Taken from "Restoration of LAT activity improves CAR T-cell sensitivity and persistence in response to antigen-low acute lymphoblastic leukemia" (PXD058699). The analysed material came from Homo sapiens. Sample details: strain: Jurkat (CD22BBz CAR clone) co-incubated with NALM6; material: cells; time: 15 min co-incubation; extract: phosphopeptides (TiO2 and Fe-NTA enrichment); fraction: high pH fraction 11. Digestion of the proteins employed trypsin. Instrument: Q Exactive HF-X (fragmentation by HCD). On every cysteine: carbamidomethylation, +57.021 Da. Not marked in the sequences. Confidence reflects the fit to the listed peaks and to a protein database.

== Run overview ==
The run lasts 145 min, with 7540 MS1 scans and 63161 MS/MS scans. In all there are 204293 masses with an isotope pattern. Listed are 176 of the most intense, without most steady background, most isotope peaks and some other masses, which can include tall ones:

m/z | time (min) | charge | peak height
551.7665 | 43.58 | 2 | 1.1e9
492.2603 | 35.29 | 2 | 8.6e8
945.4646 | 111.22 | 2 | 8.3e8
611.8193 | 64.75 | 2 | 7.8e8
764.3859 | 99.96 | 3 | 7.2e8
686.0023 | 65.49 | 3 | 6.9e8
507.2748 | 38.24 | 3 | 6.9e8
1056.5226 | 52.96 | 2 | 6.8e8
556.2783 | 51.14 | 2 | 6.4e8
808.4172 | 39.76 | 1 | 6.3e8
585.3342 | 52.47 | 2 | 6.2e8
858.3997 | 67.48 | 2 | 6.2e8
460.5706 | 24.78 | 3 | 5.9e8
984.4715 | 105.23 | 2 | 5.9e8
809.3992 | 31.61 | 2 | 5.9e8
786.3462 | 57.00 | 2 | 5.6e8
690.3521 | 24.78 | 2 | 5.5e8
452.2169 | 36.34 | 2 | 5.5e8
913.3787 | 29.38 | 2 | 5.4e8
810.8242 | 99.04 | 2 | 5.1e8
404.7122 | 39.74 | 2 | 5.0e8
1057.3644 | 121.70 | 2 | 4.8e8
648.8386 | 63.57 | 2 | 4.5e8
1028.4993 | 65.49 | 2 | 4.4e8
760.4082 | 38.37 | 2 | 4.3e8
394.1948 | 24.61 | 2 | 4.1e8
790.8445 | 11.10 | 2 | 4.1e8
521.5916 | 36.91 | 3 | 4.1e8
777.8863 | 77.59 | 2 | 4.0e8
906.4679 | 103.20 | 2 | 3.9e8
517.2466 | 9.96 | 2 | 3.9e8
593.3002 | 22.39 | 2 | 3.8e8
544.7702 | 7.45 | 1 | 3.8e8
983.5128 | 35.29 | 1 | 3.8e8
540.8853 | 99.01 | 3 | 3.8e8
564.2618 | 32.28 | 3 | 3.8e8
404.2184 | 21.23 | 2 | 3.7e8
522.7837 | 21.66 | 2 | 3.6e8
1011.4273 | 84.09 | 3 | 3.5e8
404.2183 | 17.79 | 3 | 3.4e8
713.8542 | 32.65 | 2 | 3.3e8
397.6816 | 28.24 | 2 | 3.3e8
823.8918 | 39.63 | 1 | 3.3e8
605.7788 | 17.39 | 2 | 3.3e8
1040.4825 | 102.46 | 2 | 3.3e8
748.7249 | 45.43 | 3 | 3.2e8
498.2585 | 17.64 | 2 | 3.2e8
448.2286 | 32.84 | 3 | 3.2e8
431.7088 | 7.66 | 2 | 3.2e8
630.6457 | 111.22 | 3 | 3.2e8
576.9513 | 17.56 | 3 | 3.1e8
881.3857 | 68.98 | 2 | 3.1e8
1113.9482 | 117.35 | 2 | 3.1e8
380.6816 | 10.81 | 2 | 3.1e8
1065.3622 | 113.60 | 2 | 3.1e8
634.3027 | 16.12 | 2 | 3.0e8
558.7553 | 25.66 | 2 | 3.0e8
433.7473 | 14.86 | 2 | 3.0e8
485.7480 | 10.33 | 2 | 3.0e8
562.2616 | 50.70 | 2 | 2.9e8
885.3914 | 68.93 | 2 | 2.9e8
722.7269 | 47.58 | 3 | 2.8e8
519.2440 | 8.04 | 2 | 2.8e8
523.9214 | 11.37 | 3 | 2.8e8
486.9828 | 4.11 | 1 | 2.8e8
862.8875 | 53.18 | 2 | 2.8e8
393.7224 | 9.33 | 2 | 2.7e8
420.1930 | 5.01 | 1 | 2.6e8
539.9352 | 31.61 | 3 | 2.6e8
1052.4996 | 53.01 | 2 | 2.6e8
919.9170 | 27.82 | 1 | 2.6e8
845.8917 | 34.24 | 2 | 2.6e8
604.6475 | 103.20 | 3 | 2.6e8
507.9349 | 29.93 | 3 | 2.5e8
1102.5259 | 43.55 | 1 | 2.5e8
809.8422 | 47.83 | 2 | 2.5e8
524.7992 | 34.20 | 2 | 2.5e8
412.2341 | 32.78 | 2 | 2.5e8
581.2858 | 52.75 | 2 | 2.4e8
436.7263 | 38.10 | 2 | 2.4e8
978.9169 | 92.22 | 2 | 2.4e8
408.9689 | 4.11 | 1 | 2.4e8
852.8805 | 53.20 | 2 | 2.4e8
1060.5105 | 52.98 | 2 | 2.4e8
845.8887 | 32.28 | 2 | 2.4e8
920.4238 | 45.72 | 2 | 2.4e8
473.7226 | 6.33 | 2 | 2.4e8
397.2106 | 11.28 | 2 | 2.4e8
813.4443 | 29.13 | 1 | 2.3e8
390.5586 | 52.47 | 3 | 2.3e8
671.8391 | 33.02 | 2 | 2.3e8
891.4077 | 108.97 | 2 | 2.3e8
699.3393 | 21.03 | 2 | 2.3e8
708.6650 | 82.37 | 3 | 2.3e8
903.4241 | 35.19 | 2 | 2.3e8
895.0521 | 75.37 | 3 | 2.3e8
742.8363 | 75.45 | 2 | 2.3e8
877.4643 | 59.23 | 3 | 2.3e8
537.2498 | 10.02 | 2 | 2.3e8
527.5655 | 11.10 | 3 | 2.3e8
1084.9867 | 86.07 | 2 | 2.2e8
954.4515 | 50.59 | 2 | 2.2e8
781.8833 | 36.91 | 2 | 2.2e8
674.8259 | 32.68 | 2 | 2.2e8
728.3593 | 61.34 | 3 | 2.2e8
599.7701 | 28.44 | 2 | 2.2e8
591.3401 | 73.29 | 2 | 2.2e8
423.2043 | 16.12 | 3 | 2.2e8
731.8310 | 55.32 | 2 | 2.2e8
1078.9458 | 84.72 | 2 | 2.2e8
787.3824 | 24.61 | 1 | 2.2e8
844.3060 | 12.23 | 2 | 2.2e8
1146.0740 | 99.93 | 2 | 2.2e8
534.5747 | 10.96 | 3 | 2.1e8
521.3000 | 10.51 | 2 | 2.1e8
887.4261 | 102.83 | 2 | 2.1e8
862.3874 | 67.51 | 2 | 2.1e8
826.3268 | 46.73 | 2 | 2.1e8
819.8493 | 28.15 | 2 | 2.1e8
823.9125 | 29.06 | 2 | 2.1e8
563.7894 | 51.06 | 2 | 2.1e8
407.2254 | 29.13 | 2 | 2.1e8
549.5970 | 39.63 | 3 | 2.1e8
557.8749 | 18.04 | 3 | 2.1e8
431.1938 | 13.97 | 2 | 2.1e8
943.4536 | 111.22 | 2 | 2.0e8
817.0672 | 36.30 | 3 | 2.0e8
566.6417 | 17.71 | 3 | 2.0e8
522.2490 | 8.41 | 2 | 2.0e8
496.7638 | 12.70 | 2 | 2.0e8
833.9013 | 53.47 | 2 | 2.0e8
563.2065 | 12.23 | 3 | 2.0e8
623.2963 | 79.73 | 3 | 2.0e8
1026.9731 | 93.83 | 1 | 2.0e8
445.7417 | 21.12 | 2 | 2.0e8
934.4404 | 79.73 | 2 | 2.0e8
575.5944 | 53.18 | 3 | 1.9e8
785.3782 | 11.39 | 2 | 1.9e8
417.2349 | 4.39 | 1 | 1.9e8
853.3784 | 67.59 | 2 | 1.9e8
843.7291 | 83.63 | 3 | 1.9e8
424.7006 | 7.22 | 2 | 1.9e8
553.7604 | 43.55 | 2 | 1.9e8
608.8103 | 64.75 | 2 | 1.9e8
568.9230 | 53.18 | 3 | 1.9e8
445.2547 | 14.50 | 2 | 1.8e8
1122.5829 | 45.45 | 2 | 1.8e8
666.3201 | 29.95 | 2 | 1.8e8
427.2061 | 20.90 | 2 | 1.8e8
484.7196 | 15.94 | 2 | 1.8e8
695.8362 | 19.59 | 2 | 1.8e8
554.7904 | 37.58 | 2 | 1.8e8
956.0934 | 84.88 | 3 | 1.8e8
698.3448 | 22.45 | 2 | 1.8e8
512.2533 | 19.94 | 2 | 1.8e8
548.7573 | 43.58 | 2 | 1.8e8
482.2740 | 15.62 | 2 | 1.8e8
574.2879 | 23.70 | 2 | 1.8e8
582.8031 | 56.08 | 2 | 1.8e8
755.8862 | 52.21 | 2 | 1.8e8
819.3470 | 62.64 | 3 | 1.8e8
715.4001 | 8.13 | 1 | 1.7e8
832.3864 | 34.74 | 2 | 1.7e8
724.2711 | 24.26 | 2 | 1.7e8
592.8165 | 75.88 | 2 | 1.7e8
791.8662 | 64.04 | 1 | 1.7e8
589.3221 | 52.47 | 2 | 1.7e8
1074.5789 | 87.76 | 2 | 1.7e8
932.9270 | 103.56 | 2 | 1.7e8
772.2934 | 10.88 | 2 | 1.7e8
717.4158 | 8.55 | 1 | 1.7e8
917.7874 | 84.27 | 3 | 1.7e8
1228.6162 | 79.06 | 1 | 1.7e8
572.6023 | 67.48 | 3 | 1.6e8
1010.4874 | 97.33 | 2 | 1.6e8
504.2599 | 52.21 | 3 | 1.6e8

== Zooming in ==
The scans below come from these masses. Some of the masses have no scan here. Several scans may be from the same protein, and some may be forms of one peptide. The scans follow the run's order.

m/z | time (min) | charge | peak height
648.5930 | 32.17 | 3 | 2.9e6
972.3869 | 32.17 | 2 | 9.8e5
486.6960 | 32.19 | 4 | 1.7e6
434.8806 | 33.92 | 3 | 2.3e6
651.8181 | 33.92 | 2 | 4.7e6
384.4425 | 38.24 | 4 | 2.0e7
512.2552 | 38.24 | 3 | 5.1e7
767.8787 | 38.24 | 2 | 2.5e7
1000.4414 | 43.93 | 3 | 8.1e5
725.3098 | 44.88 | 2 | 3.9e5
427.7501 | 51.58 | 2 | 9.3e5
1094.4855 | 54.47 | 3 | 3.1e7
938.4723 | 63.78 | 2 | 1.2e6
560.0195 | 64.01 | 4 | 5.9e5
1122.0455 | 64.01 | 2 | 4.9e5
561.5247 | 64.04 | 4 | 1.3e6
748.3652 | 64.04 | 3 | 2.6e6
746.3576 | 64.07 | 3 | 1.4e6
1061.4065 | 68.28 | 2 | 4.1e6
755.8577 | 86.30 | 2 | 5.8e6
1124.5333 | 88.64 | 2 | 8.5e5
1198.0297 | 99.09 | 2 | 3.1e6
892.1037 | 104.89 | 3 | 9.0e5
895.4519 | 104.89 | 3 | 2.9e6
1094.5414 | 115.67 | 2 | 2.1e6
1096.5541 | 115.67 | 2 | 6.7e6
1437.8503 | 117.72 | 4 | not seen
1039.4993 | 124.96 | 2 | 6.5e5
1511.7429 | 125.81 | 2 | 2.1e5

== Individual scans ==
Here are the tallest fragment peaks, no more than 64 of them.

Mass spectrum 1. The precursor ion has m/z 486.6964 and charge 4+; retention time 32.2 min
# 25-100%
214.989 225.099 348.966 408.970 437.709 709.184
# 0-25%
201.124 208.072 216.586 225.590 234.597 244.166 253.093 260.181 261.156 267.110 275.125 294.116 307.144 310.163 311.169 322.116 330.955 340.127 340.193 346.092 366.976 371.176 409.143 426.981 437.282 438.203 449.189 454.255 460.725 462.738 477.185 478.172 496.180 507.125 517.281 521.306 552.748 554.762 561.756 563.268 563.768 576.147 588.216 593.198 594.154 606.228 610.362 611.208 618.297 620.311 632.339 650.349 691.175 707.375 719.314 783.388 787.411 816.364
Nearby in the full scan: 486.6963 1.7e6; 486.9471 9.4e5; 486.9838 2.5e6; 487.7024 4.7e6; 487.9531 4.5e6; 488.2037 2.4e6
Sequences that fit:
  SHS(+79.97)DSDLSDHHEPICK	0.98
Assigned peaks: 225.099 -> b2; 307.144 -> y2; 322.116 -> SDH-H2O internal; 340.127 -> SDH internal; 346.092 -> b6-H2O 2+; 371.176 -> PIC internal; 409.143 -> b4-H3PO4; 460.725 -> y7 2+; 477.185 -> SDHH internal; 496.180 -> b5-H3PO4; 507.125 -> b4; 517.281 -> y4; 552.748 -> y9-H2O 2+; 561.756 -> y9 2+; 576.147 -> b5-H2O; 594.154 -> b5; 611.208 -> b6-H3PO4; 618.297 -> y10 2+; 691.175 -> b6-H2O; 709.184 -> b6; 783.388 -> y6

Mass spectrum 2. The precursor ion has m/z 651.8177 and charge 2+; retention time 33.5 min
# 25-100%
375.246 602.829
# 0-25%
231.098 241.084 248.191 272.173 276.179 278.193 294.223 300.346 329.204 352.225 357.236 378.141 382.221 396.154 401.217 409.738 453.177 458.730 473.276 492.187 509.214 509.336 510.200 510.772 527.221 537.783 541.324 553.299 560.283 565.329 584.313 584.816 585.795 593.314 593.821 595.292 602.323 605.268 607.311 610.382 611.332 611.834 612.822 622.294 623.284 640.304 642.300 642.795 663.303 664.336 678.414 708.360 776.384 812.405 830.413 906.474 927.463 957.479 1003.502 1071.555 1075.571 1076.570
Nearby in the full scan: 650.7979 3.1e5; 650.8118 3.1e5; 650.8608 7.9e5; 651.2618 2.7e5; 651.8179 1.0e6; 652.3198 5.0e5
Sequences that fit:
  LASDDR(+6.02)PS(+79.97)PPR(+6.02)	0.99
Assigned peaks: 278.193 -> y2; 352.225 -> y6-H3PO4 2+; 357.236 -> y3-H2O; 375.246 -> y3; 401.217 -> y6 2+; 409.738 -> y7-H3PO4 2+; 458.730 -> y7 2+; 510.772 -> y9-H3PO4 2+; 541.324 -> y5-H3PO4; 602.829 -> precursor-H3PO4 2+; 664.336 -> b6; 830.413 -> b8-H3PO4; 927.463 -> b9-H3PO4

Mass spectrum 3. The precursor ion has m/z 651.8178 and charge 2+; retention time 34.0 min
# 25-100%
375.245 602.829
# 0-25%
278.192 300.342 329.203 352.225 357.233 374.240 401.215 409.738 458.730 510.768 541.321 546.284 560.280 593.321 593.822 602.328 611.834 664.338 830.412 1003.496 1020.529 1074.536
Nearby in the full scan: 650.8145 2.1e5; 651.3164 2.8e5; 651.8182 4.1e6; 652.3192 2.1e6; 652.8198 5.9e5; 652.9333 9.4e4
The same precursor as scan 2 and at about the same time. Shared peaks include scan 2's b6, y2, y3, y6 2+ and y7 2+.
Sequences that fit:
  LASDDR(+6.02)PS(+79.97)PPR(+6.02)	0.99
Assigned peaks: 278.192 -> y2; 352.225 -> y6-H3PO4 2+; 357.233 -> y3-H2O; 375.245 -> y3; 401.215 -> y6 2+; 409.738 -> y7-H3PO4 2+; 458.730 -> y7 2+; 510.768 -> y9-H3PO4 2+; 541.321 -> y5-H3PO4; 546.284 -> y10-H3PO4 2+; 602.829 -> precursor-H3PO4 2+; 664.338 -> b6; 830.412 -> b8-H3PO4; 1020.529 -> y9-H3PO4

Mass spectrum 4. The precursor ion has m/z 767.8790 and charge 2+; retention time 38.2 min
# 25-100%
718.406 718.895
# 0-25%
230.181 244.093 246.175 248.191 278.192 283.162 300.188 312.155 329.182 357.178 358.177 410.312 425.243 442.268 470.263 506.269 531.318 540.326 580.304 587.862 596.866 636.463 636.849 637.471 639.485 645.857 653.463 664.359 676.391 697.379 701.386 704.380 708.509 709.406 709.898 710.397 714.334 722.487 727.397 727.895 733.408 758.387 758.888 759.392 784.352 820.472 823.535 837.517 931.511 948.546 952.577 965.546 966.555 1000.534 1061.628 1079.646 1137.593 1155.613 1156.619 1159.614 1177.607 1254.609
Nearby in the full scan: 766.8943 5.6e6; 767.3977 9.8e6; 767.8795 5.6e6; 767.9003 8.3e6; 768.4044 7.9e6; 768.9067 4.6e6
Sequences that fit:
  HR(+6.02)HS(+79.97)PTGPPGFPR(+6.02)	0.90
Assigned peaks: 278.192 -> y2; 283.162 -> b2-NH3; 300.188 -> b2; 506.269 -> b4-H3PO4; 676.391 -> y6; 718.895 -> precursor-H3PO4 2+; 733.408 -> y7; 931.511 -> y9; 1000.534 -> y10-H3PO4; 1137.593 -> y11-H3PO4

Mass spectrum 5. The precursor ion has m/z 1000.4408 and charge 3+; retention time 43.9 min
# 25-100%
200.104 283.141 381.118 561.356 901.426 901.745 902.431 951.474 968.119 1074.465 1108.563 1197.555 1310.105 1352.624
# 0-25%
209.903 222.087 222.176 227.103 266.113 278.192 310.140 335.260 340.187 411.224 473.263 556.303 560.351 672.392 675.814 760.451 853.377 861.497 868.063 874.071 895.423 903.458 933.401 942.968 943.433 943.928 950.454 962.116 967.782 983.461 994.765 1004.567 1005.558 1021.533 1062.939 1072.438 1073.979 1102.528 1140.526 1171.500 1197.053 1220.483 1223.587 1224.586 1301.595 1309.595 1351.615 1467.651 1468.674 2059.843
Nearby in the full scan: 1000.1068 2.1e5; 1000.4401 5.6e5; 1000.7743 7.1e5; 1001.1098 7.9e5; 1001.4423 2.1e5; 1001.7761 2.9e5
Sequences that fit:
  AQT(+79.97)PENK(+4.03)PGHMEQDEDSCTAQPELAK(+4.03)	0.99
Assigned peaks: 200.104 -> b2; 222.176 -> y2; 227.103 -> PE internal; 283.141 -> b3-H3PO4; 335.260 -> y3; 340.187 -> PEL internal; 381.118 -> b3; 411.224 -> PELA internal; 473.263 -> PENK(+4.03) internal; 561.356 -> y5; 672.392 -> y6-NH3; 760.451 -> y7; 853.377 -> b7; 861.497 -> y8; 933.401 -> b8-NH3; 967.782 -> precursor-H3PO4 3+; 968.119 -> precursor-H3PO4 3+ M+1; 994.765 -> precursor-NH3 3+; 1021.533 -> y9; 1073.979 -> y19 2+; 1108.563 -> y10; 1197.053 -> y21 2+; 1197.555 -> y21 2+ M+1; 1223.587 -> y11; 1224.586 -> y11 M+1; 1301.595 -> y23-NH3 2+; 1310.105 -> y23 2+; 1351.615 -> y24-H3PO4 2+; 1352.624 -> y12; 1467.651 -> y13

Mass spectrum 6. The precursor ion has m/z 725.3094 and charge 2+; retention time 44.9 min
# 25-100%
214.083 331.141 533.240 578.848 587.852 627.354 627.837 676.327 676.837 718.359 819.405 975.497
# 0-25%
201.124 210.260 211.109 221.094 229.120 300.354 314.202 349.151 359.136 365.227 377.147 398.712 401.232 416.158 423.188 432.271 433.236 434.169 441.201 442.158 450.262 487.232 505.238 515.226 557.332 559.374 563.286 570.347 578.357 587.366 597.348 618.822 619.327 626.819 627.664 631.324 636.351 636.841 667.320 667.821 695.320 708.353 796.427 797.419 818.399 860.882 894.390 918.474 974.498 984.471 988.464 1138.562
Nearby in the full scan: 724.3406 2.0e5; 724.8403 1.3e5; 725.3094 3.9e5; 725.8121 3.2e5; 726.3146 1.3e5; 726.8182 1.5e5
Sequences that fit:
  GS(+79.97)SYGVTSTESYK(+4.03)	0.60
  GSS(+79.97)YGVTSTESYK(+4.03)	0.40
Positional isomers that this scan does not fully resolve.
Assigned peaks, taking the likeliest candidate: 214.083 -> b3-H3PO4; 314.202 -> y2; 377.147 -> b4-H3PO4; 401.232 -> y3; 434.169 -> b5-H3PO4; 533.240 -> b6-H3PO4; 631.324 -> y5; 676.327 -> precursor-H3PO4 2+; 718.359 -> y6; 819.405 -> y7; 918.474 -> y8; 975.497 -> y9; 1138.562 -> y10

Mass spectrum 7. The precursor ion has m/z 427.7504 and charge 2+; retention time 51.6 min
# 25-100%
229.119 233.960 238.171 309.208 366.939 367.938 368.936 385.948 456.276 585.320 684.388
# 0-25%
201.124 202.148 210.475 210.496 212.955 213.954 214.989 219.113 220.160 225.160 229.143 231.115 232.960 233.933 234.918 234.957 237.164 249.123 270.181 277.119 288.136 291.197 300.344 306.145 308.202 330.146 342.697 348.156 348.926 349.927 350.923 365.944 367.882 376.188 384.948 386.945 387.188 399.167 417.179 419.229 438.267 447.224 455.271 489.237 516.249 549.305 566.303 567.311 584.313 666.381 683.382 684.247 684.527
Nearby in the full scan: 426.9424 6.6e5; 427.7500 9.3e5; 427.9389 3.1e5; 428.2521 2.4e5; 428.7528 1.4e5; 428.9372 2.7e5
Sequences that fit: none found

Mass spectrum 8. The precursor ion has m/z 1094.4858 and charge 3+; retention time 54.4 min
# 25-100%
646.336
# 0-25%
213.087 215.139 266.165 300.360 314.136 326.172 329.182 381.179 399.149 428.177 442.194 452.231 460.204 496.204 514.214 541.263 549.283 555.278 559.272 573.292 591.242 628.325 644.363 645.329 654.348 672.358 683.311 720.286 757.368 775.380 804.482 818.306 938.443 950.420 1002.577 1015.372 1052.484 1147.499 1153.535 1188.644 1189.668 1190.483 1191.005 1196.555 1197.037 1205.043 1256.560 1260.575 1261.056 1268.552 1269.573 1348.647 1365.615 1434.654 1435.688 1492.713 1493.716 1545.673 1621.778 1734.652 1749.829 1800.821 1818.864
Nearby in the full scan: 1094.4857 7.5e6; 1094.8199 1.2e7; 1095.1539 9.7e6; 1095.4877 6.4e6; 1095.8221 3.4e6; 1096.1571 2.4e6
Sequences that fit:
  ITETGAVK(+4.03)PTGECSGEQS(+79.97)PDTNYEPPGEDK(+4.03)	0.99
Assigned peaks: 213.087 -> PD internal; 215.139 -> b2; 266.165 -> y2; 314.136 -> PDT internal; 326.172 -> b3-H2O; 329.182 -> TGAV internal; 381.179 -> EPPG internal; 428.177 -> PDTN internal; 452.231 -> y4; 496.204 -> PPGED internal; 549.283 -> y5; 555.278 -> b6-H2O; 573.292 -> b6; 591.242 -> PDTNY internal; 628.325 -> y6-H2O; 644.363 -> a7; 646.336 -> y6; 654.348 -> b7-H2O; 672.358 -> b7; 683.311 -> y12 2+; 720.286 -> PDTNYE internal; 757.368 -> y7-H2O; 775.380 -> y7; 804.482 -> b8; 938.443 -> y8; 1002.577 -> b10; 1052.484 -> y9; 1153.535 -> y10; 1188.644 -> b12; 1205.043 -> b23-H3PO4 2+; 1256.560 -> y23-H3PO4 2+; 1268.552 -> y11; 1269.573 -> b24-H3PO4 2+; 1365.615 -> y12; 1621.778 -> b16; 1749.829 -> b17; 1818.864 -> b18-H3PO4

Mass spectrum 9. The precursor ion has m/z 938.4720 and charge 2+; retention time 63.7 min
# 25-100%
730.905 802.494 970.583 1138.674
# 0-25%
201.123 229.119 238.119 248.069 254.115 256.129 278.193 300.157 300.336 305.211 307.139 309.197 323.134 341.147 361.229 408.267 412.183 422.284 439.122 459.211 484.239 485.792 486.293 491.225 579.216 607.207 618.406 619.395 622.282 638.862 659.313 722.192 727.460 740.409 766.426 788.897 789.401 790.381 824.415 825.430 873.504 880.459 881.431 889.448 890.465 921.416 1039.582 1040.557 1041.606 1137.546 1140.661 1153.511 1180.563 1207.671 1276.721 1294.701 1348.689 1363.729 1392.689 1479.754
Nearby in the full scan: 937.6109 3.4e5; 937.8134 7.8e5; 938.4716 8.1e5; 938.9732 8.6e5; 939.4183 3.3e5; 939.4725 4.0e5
Sequences that fit:
  VEAPSSS(+79.97)PAPAPSPVLQR(+6.02)	0.70
  VEAPSS(+79.97)SPAPAPSPVLQR(+6.02)	0.25
Positional isomers that this scan does not fully resolve.
Assigned peaks, taking the likeliest candidate: 201.123 -> a2; 229.119 -> b2; 238.119 -> APS-H2O internal; 256.129 -> APS internal; 300.157 -> b3; 309.197 -> y2; 422.284 -> y3; 439.122 -> PSSS(+79.97) internal; 484.239 -> b5; 485.792 -> y9 2+; 486.293 -> y9 2+ M+1; 618.406 -> y5; 788.897 -> y15 2+; 789.401 -> y15 2+ M+1; 802.494 -> y7; 824.415 -> y16 2+; 970.583 -> y9; 1041.606 -> y10; 1138.674 -> y11; 1153.511 -> b12-H2O; 1392.689 -> y13; 1479.754 -> y14

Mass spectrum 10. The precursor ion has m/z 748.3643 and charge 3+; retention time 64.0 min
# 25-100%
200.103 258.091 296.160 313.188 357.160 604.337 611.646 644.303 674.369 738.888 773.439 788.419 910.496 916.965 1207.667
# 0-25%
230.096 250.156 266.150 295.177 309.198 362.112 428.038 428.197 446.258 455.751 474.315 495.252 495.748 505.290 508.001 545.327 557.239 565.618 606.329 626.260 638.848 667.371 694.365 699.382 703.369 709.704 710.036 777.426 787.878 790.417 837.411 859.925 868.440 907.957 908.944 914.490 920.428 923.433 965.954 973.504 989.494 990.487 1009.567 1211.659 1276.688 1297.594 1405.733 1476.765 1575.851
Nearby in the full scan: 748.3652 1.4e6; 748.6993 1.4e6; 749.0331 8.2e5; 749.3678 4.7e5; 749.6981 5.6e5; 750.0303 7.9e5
Sequences that fit:
  QALPCVAES(+79.97)PTVHVEVHQR(+6.02)	0.99
Assigned peaks: 200.103 -> b2; 230.096 -> PC-CO internal; 258.091 -> PC internal; 295.177 -> b3-H2O; 296.160 -> b3-NH3; 309.198 -> y2; 313.188 -> b3; 357.160 -> PCV internal; 428.197 -> PCVA internal; 446.258 -> y3; 455.751 -> y7 2+; 505.290 -> y8 2+; 545.327 -> y4; 557.239 -> PCVAE internal; 604.337 -> y10 2+; 638.848 -> y11-H3PO4 2+; 644.303 -> y16 3+; 674.369 -> y5; 703.369 -> y12-H3PO4 2+; 738.888 -> y13-H3PO4 2+; 773.439 -> y6; 787.878 -> y13 2+; 788.419 -> y14-H3PO4 2+; 837.411 -> y14 2+; 868.440 -> y15-H3PO4 2+; 910.496 -> y7; 916.965 -> y16-H3PO4 2+; 965.954 -> y16 2+; 973.504 -> y17-H3PO4 2+; 1009.567 -> y8; 1207.667 -> y10; 1276.688 -> y11-H3PO4; 1405.733 -> y12-H3PO4; 1476.765 -> y13-H3PO4; 1575.851 -> y14-H3PO4

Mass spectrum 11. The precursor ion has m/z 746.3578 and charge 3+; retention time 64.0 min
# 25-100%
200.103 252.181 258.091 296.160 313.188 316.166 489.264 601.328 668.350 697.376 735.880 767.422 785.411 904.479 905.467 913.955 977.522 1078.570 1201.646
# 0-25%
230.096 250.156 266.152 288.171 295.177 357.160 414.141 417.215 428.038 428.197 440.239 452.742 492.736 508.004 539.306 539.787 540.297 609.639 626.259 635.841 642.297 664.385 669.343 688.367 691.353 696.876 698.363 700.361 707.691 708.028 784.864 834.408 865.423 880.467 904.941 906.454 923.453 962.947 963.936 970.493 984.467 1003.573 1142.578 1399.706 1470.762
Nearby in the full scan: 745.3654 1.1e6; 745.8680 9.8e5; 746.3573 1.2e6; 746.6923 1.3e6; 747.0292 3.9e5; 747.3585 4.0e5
Compared with scan 10, the neutral mass is about 6.02 Da lighter. Recurring here: that scan's b2 and b3. Moved by the same mass: scan 10's y3 to 440.239, y4 to 539.306, y5 to 668.350, y6 to 767.422, y7 to 904.479.
Sequences that fit:
  QALPCVAES(+79.97)PTVHVEVHQR	0.99
Assigned peaks: 200.103 -> b2; 230.096 -> PC-CO internal; 258.091 -> PC internal; 295.177 -> b3-H2O; 296.160 -> b3-NH3; 313.188 -> b3; 357.160 -> PCV internal; 428.197 -> PCVA internal; 440.239 -> y3; 452.742 -> y7 2+; 539.306 -> y4; 601.328 -> y10 2+; 635.841 -> y11-H3PO4 2+; 642.297 -> y16 3+; 668.350 -> y5; 669.343 -> b6; 700.361 -> y12-H3PO4 2+; 735.880 -> y13-H3PO4 2+; 767.422 -> y6; 784.864 -> y13 2+; 785.411 -> y14-H3PO4 2+; 834.408 -> y14 2+; 865.423 -> y15-H3PO4 2+; 904.479 -> y7; 913.955 -> y16-H3PO4 2+; 962.947 -> y16 2+; 970.493 -> y17-H3PO4 2+; 1201.646 -> y10; 1399.706 -> y12-H3PO4; 1470.762 -> y13-H3PO4

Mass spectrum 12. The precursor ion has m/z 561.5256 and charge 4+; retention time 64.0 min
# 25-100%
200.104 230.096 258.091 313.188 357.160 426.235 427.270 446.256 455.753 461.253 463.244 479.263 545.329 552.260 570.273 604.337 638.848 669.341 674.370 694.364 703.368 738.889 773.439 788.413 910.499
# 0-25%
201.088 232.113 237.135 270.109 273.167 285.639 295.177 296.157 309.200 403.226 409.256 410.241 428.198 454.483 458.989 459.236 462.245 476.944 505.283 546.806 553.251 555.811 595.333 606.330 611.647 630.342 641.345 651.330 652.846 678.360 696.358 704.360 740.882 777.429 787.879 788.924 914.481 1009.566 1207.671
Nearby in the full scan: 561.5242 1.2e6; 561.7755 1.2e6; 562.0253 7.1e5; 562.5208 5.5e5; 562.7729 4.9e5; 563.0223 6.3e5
The same neutral mass as scan 10, at another charge and at about the same time. The peaks in common include scan 10's y6, y7, y7 2+, y8, y8 2+, y10, y10 2+ and y13 2+.
Sequences that fit:
  QALPCVAES(+79.97)PTVHVEVHQR(+6.02)	0.99
Assigned peaks: 200.104 -> b2; 201.088 -> AE internal; 230.096 -> PC-CO internal; 237.135 -> VH internal; 258.091 -> PC internal; 273.167 -> y4 2+; 295.177 -> b3-H2O; 309.200 -> y2; 313.188 -> b3; 357.160 -> PCV internal; 403.226 -> y10 3+; 410.241 -> b4; 428.198 -> PCVA internal; 446.256 -> y3; 455.753 -> y7 2+; 505.283 -> y8 2+; 545.329 -> y4; 546.806 -> y9-H2O 2+; 552.260 -> b5-H2O; 553.251 -> b5-NH3; 555.811 -> y9 2+; 570.273 -> b5; 595.333 -> y10-H2O 2+; 604.337 -> y10 2+; 638.848 -> y11-H3PO4 2+; 641.345 -> a6; 651.330 -> b6-H2O; 669.341 -> b6; 674.370 -> y5; 703.368 -> y12-H3PO4 2+; 738.889 -> y13-H3PO4 2+; 773.439 -> y6; 787.879 -> y13 2+; 910.499 -> y7; 1009.566 -> y8; 1207.671 -> y10

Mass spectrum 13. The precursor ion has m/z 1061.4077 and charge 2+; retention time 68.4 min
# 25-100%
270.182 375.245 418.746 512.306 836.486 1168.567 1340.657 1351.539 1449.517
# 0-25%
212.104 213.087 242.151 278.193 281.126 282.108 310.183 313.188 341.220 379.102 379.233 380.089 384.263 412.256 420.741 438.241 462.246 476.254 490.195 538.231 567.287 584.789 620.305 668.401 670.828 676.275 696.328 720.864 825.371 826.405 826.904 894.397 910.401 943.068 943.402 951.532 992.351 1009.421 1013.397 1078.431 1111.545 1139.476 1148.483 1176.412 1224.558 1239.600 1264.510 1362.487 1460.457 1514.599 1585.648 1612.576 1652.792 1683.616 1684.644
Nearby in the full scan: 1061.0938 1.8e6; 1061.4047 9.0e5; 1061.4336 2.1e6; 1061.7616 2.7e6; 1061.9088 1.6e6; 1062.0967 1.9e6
Sequences that fit:
  GLVAAYSGES(+79.97)DS(+79.97)EEEQER(+6.02)	0.99
Assigned peaks: 242.151 -> VAA internal; 270.182 -> b3; 310.183 -> y2; 341.220 -> b4; 384.263 -> a5; 412.256 -> b5; 438.241 -> y3; 567.287 -> y4; 696.328 -> y5; 825.371 -> y6; 894.397 -> y7-H3PO4; 1009.421 -> y8-H3PO4; 1176.412 -> y9-H3PO4; 1362.487 -> y11-H3PO4; 1449.517 -> y12-H3PO4; 1460.457 -> y11; 1612.576 -> y13-H3PO4; 1683.616 -> y14-H3PO4

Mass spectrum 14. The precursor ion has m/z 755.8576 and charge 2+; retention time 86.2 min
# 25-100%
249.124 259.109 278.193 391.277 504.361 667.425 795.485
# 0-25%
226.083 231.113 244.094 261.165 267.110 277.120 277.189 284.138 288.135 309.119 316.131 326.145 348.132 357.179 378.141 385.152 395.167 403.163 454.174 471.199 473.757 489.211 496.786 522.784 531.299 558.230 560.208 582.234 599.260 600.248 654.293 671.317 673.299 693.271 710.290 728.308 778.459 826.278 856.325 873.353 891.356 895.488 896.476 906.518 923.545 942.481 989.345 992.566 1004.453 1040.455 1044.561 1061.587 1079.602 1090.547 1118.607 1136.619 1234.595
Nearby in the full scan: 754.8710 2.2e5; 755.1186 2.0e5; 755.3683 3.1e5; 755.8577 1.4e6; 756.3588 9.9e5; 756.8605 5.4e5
Sequences that fit:
  EFGSS(+79.97)QQYLLPR(+6.02)	0.99
Assigned peaks: 249.124 -> a2; 259.109 -> b2-H2O; 261.165 -> y2-NH3; 277.120 -> b2; 278.193 -> y2; 316.131 -> b3-H2O; 391.277 -> y3; 403.163 -> b4-H2O; 496.786 -> y8-H3PO4 2+; 504.361 -> y4; 667.425 -> y5; 778.459 -> y6-NH3; 795.485 -> y6; 826.278 -> b7-H2O; 906.518 -> y7-NH3; 923.545 -> y7; 989.345 -> b8-H2O; 992.566 -> y8-H3PO4; 1079.602 -> y9-H3PO4; 1090.547 -> y8; 1136.619 -> y10-H3PO4; 1234.595 -> y10

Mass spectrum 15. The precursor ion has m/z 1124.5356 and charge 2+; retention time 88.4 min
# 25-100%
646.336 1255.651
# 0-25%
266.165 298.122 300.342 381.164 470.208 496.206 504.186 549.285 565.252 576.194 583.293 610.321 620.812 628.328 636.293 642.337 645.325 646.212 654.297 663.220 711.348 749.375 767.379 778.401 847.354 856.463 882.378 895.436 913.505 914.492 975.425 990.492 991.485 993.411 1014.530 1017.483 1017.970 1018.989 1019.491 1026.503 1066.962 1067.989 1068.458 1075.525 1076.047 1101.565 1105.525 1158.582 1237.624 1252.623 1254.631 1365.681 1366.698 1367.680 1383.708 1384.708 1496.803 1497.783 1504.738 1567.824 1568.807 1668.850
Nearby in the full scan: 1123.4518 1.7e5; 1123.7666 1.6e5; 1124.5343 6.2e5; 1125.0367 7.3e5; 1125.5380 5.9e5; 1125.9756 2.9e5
Sequences that fit:
  S(+79.97)PSPMTALQPGSTGPLPPADDK(+4.03)	0.55
  SPS(+79.97)PMTALQPGSTGPLPPADDK(+4.03)	0.45
Positional isomers that this scan does not fully resolve.
Assigned peaks, taking the likeliest candidate: 266.165 -> y2; 496.206 -> PPADD internal; 549.285 -> y5; 628.328 -> y13 2+; 646.336 -> y6; 654.297 -> b7-H3PO4; 663.220 -> b6-H2O; 767.379 -> b8-H3PO4; 847.354 -> b8-H2O; 856.463 -> y8; 895.436 -> b9-H3PO4; 913.505 -> y9; 993.411 -> b9; 1014.530 -> y10; 1075.525 -> precursor-H3PO4 2+; 1101.565 -> y11; 1158.582 -> y12; 1237.624 -> y13-H2O; 1255.651 -> y13; 1365.681 -> y14-H2O; 1366.698 -> y14-NH3; 1383.708 -> y14; 1384.708 -> y14 M+1; 1496.803 -> y15; 1504.738 -> b16-H3PO4; 1567.824 -> y16; 1668.850 -> y17

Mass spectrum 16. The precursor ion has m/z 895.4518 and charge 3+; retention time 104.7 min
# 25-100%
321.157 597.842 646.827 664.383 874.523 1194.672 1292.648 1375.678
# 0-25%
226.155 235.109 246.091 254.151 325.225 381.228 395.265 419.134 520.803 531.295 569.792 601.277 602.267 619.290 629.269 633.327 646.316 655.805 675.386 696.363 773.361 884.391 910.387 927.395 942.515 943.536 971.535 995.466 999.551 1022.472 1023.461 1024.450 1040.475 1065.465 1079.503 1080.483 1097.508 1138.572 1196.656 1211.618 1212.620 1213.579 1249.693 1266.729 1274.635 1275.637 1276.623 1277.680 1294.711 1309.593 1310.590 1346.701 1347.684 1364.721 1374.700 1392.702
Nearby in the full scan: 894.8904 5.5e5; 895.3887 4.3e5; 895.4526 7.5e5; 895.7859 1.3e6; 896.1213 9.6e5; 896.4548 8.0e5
Sequences that fit:
  QDSR(+6.02)GS(+79.97)PLLGPVVPGPS(+79.97)PIPSVTEK(+4.03)	0.75
  QDS(+79.97)R(+6.02)GSPLLGPVVPGPS(+79.97)PIPSVTEK(+4.03)	0.15
Positional isomers that this scan does not fully resolve.
Assigned peaks, taking the likeliest candidate: 254.151 -> GPV internal; 381.228 -> y3; 419.134 -> PGPS(+79.97) internal; 520.803 -> y10-H3PO4 2+; 569.792 -> y10 2+; 597.842 -> y12-H3PO4 2+; 619.290 -> b6-H3PO4; 629.269 -> PGPS(+79.97)PI internal; 646.827 -> y12 2+; 664.383 -> y6; 696.363 -> y13 2+; 874.523 -> y8; 910.387 -> b8-NH3; 927.395 -> b8; 942.515 -> b9-H3PO4; 943.536 -> y9-H3PO4; 1022.472 -> b9-H2O; 1023.461 -> b9-NH3; 1040.475 -> b9; 1079.503 -> b10-H2O; 1080.483 -> b10-NH3; 1097.508 -> b10; 1138.572 -> y10; 1194.672 -> y12-H3PO4; 1212.620 -> y23-NH3 2+; 1274.635 -> y12-H2O; 1275.637 -> b12-H2O; 1276.623 -> b12-NH3; 1292.648 -> y12; 1294.711 -> b13-H3PO4; 1374.700 -> b13-H2O; 1375.678 -> b13-NH3; 1392.702 -> b13

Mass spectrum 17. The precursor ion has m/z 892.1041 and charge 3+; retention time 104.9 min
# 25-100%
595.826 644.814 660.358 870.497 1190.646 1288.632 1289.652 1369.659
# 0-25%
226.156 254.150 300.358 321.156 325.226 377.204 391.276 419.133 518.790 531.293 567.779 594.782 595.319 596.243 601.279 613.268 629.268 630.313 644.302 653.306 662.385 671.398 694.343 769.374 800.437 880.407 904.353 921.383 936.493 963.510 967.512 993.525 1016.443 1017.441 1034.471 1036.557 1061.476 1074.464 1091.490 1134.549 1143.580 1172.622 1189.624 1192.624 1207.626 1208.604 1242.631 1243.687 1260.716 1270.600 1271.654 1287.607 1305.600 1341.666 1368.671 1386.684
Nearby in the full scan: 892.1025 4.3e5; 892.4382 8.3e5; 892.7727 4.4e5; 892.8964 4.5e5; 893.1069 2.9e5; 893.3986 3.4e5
Sequences that fit:
  QDSRGS(+79.97)PLLGPVVPGPS(+79.97)PIPSVTEK	0.80
  QDS(+79.97)RGSPLLGPVVPGPS(+79.97)PIPSVTEK	0.10
Positional isomers that this scan does not fully resolve.
Assigned peaks, taking the likeliest candidate: 254.150 -> GPV internal; 377.204 -> y3; 419.133 -> PGPS(+79.97) internal; 518.790 -> y10-H3PO4 2+; 567.779 -> y10 2+; 594.782 -> b11 2+; 595.319 -> b12-H3PO4 2+; 595.826 -> y12-H3PO4 2+; 613.268 -> b6-H3PO4; 629.268 -> PGPS(+79.97)PI internal; 644.814 -> y12 2+; 660.358 -> y6; 694.343 -> y13 2+; 870.497 -> y8; 904.353 -> b8-NH3; 921.383 -> b8; 936.493 -> b9-H3PO4; 993.525 -> b10-H3PO4; 1017.441 -> b9-NH3; 1034.471 -> b9; 1074.464 -> b10-NH3; 1091.490 -> b10; 1134.549 -> y10; 1189.624 -> b12-H3PO4; 1190.646 -> y12-H3PO4; 1270.600 -> b12-NH3; 1287.607 -> b12; 1288.632 -> y12; 1368.671 -> b13-H2O; 1369.659 -> b13-NH3; 1386.684 -> b13

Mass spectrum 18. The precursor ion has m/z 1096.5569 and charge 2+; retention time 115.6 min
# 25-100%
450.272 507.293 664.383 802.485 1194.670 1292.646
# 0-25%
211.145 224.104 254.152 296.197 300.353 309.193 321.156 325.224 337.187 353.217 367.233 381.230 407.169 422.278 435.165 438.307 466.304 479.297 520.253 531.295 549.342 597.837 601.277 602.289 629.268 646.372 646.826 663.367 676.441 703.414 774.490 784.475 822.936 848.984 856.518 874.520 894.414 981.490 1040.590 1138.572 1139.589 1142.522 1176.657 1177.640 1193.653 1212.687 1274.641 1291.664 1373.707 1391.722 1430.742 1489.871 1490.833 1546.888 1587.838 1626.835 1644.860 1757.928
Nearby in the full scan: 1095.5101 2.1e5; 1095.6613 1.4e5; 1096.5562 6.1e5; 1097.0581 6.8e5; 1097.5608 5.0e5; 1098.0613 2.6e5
Sequences that fit:
  GS(+79.97)PLLGPVVPGPS(+79.97)PIPSVTEK(+4.03)	0.99
Assigned peaks: 211.145 -> PL internal; 224.104 -> b3-H3PO4; 254.152 -> GPV internal; 296.197 -> PVV internal; 337.187 -> b4-H3PO4; 353.217 -> GPVV internal; 367.233 -> LGPV internal; 381.230 -> y3; 407.169 -> a4; 435.165 -> b4; 450.272 -> b5-H3PO4; 507.293 -> b6-H3PO4; 597.837 -> y12-H3PO4 2+; 629.268 -> PGPS(+79.97)PI internal; 646.372 -> y6-H2O; 646.826 -> y12 2+; 664.383 -> y6; 703.414 -> b8-H3PO4; 802.485 -> b9-H3PO4; 822.936 -> y16 2+; 856.518 -> y8-H2O; 874.520 -> y8; 1040.590 -> y10-H3PO4; 1138.572 -> y10; 1194.670 -> y12-H3PO4; 1274.641 -> y12-H2O; 1292.646 -> y12; 1373.707 -> y13-H2O; 1391.722 -> y13; 1430.742 -> b15-H3PO4; 1489.871 -> y15-H3PO4; 1546.888 -> y16-H3PO4; 1587.838 -> y15; 1626.835 -> y16-H2O; 1644.860 -> y16

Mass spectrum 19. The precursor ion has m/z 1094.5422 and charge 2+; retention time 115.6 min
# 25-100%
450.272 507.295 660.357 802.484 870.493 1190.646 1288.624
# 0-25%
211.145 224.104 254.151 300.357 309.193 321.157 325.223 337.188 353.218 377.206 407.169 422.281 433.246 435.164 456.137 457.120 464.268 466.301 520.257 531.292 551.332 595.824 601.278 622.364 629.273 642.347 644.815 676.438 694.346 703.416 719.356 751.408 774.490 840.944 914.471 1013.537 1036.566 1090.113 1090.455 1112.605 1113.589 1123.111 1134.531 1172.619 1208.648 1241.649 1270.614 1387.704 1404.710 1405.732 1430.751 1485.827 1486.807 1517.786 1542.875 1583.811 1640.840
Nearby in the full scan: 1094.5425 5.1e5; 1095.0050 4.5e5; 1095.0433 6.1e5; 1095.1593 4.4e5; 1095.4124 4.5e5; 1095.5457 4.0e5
Relative to scan 18, the neutral mass is about 4.03 Da lighter. Shared peaks include scan 18's b4. Shifted by that mass: scan 18's y3 to 377.206, y6 to 660.357, y8 to 870.493, y10 to 1134.531, y12 to 1288.624.
Sequences that fit:
  GS(+79.97)PLLGPVVPGPS(+79.97)PIPSVTEK	0.99
Assigned peaks: 211.145 -> PL internal; 224.104 -> b3-H3PO4; 254.151 -> GPV internal; 337.188 -> b4-H3PO4; 353.218 -> GPVV internal; 377.206 -> y3; 407.169 -> a4; 435.164 -> b4; 450.272 -> b5-H3PO4; 507.295 -> b6-H3PO4; 595.824 -> y12-H3PO4 2+; 629.273 -> PGPS(+79.97)PI internal; 642.347 -> y6-H2O; 644.815 -> y12 2+; 660.357 -> y6; 694.346 -> y13 2+; 703.416 -> b8-H3PO4; 802.484 -> b9-H3PO4; 870.493 -> y8; 1036.566 -> y10-H3PO4; 1134.531 -> y10; 1190.646 -> y12-H3PO4; 1270.614 -> y12-H2O; 1288.624 -> y12; 1387.704 -> y13; 1430.751 -> b15-H3PO4; 1485.827 -> y15-H3PO4; 1542.875 -> y16-H3PO4; 1583.811 -> y15; 1640.840 -> y16

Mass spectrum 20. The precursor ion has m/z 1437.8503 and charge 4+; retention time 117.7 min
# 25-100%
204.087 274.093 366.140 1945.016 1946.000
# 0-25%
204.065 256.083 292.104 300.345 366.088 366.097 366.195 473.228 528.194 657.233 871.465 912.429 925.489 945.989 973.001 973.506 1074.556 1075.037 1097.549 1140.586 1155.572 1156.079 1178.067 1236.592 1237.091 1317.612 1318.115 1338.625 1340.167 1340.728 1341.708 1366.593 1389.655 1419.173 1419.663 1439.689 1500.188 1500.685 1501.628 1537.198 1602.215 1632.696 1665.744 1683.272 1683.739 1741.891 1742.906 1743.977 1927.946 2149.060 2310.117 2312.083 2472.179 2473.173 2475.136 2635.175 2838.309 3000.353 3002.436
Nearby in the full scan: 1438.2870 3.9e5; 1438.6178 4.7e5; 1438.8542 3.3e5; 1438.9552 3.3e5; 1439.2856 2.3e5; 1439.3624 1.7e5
Sequences that fit: unassigned

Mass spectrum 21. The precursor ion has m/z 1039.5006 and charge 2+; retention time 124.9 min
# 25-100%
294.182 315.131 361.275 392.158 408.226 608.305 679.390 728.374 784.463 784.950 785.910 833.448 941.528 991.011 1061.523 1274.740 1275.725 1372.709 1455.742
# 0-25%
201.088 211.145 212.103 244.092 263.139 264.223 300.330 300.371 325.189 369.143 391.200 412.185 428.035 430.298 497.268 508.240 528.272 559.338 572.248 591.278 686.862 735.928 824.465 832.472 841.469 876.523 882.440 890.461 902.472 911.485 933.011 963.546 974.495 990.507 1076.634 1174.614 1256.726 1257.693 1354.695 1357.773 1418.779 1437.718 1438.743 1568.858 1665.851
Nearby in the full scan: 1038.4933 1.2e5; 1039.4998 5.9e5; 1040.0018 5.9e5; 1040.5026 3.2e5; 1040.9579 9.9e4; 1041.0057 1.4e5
Sequences that fit:
  AENPLT(+79.97)PTLSGFLES(+79.97)PLK(+4.03)	0.99
Assigned peaks: 201.088 -> b2; 211.145 -> PL internal; 212.103 -> NP internal; 244.092 -> EN internal; 264.223 -> y2; 315.131 -> b3; 325.189 -> NPL internal; 361.275 -> y3; 392.158 -> PLT(+79.97) internal; 412.185 -> b4; 430.298 -> y4-H3PO4; 508.240 -> b5-NH3; 528.272 -> y4; 559.338 -> y5-H3PO4; 608.305 -> b6-H3PO4; 686.862 -> y12 2+; 728.374 -> y13-H3PO4 2+; 833.448 -> y15-H3PO4 2+; 876.523 -> y8-H3PO4; 882.440 -> y15 2+; 890.461 -> y16-H3PO4 2+; 963.546 -> y9-H3PO4; 974.495 -> y8; 990.507 -> precursor-H3PO4 2+; 991.011 -> precursor-H3PO4 2+ M+1; 1061.523 -> y9; 1076.634 -> y10-H3PO4; 1174.614 -> y10; 1274.740 -> y12-H3PO4; 1354.695 -> y12-H2O; 1372.709 -> y12; 1455.742 -> y13-H3PO4; 1568.858 -> y14-H3PO4

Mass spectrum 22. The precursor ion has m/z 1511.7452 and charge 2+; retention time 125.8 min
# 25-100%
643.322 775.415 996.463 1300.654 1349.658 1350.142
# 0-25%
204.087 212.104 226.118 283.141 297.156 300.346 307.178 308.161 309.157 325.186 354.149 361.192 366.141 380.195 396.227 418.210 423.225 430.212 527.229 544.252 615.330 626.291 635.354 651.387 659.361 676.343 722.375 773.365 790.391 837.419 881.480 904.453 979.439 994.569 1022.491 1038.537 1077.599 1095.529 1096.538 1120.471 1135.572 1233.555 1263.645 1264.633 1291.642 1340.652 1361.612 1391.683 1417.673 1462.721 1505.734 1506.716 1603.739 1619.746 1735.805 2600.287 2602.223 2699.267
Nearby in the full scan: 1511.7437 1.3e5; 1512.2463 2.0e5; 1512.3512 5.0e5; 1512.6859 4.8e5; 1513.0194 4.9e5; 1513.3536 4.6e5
Sequences that fit:
  NPLPPIDLADIEDLSEDT(+79.97)LTEATLQGR(+6.02)	0.80
  NPLPPIDLADIEDLS(+79.97)EDTLTEATLQGR(+6.02)	0.10
Positional isomers that this scan does not fully resolve.
Assigned peaks, taking the likeliest candidate: 212.104 -> b2; 307.178 -> b3-H2O; 308.161 -> b3-NH3; 325.186 -> b3; 423.225 -> PPID internal; 651.387 -> y6; 881.480 -> y8; 994.569 -> y9; 1077.599 -> y10-H3PO4; 1300.654 -> y24-H3PO4 2+; 1340.652 -> y24-H2O 2+; 1349.658 -> y24 2+; 1462.721 -> precursor-H3PO4 2+; 1619.746 -> y14; 2600.287 -> y24-H3PO4

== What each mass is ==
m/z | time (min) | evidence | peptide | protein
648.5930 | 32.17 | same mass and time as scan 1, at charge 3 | SHS(+79.97)DSDLSDHHEPICK | SSH2
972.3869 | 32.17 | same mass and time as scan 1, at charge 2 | SHS(+79.97)DSDLSDHHEPICK | SSH2
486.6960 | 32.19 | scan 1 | SHS(+79.97)DSDLSDHHEPICK | SSH2
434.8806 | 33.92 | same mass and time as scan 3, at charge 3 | LASDDR(+6.02)PS(+79.97)PPR(+6.02) | RBM10
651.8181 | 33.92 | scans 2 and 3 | LASDDR(+6.02)PS(+79.97)PPR(+6.02) | RBM10
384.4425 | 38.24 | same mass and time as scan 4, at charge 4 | HR(+6.02)HS(+79.97)PTGPPGFPR(+6.02) | RBM10
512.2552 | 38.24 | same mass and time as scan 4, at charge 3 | HR(+6.02)HS(+79.97)PTGPPGFPR(+6.02) | RBM10
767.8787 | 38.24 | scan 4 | HR(+6.02)HS(+79.97)PTGPPGFPR(+6.02) | RBM10
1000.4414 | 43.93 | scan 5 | AQT(+79.97)PENK(+4.03)PGHMEQDEDSCTAQPELAK(+4.03) | SSH2
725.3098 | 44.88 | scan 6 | GS(+79.97)SYGVTSTESYK(+4.03) (site uncertain) | RBM10
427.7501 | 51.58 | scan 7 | no label | -
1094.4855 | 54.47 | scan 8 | ITETGAVK(+4.03)PTGECSGEQS(+79.97)PDTNYEPPGEDK(+4.03) | CENPF
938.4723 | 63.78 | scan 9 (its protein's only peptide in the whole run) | VEAPSSS(+79.97)PAPAPSPVLQR(+6.02) (site uncertain) | TET3 (rests on one peptide)
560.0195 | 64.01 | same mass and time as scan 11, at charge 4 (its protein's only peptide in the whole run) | QALPCVAES(+79.97)PTVHVEVHQR | TRIP13 (rests on one peptide)
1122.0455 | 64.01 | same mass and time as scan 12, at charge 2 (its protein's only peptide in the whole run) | QALPCVAES(+79.97)PTVHVEVHQR(+6.02) | TRIP13 (rests on one peptide)
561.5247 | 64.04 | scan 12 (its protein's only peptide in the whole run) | QALPCVAES(+79.97)PTVHVEVHQR(+6.02) | TRIP13 (rests on one peptide)
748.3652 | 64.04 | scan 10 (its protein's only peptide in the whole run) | QALPCVAES(+79.97)PTVHVEVHQR(+6.02) | TRIP13 (rests on one peptide)
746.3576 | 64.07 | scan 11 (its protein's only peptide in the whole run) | QALPCVAES(+79.97)PTVHVEVHQR | TRIP13 (rests on one peptide)
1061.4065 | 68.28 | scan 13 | GLVAAYSGES(+79.97)DS(+79.97)EEEQER(+6.02) | RBM10
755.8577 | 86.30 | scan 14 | EFGSS(+79.97)QQYLLPR(+6.02) | SSH2
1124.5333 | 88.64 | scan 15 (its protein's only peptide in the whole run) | S(+79.97)PSPMTALQPGSTGPLPPADDK(+4.03) (site uncertain) | TET3 (rests on one peptide)
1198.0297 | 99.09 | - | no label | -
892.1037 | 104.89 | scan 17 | QDSRGS(+79.97)PLLGPVVPGPS(+79.97)PIPSVTEK (site uncertain) | CENPF
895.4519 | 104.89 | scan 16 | QDSR(+6.02)GS(+79.97)PLLGPVVPGPS(+79.97)PIPSVTEK(+4.03) (site uncertain) | CENPF
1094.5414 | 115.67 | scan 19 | GS(+79.97)PLLGPVVPGPS(+79.97)PIPSVTEK | CENPF
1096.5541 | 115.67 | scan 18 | GS(+79.97)PLLGPVVPGPS(+79.97)PIPSVTEK(+4.03) | CENPF
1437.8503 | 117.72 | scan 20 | no label | -
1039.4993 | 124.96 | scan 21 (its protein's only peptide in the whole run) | AENPLT(+79.97)PTLSGFLES(+79.97)PLK(+4.03) | TET3 (rests on one peptide)
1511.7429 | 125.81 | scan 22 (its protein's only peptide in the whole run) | NPLPPIDLADIEDLSEDT(+79.97)LTEATLQGR(+6.02) (site uncertain) | C9orf40 (rests on one peptide)

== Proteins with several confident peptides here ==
- Scans 1, 5 and 14: 3 peptides of Protein phosphatase Slingshot homolog 2 (SSH2, Q76I76). These scans cover residues 459-474, 793-818 and 1349-1360 of its 1423 residues.
- Scans 2, 3, 4, 6 and 13: 4 peptides of RNA-binding protein 10 (RBM10, P98175). These scans cover residues 86-98, 716-744 and 903-915 of its 930 residues.
- Scans 8, 16, 17, 18 and 19: 3 peptides of Centromere protein F (CENPF, P49454). These scans cover residues 1709-1738 and 2895-2919 of its 3114 residues.
- Scans 9, 15 and 21: 3 peptides of Methylcytosine dioxygenase TET3 (TET3, O43151). These scans cover residues 492-509, 685-706 and 787-804 of its 1795 residues.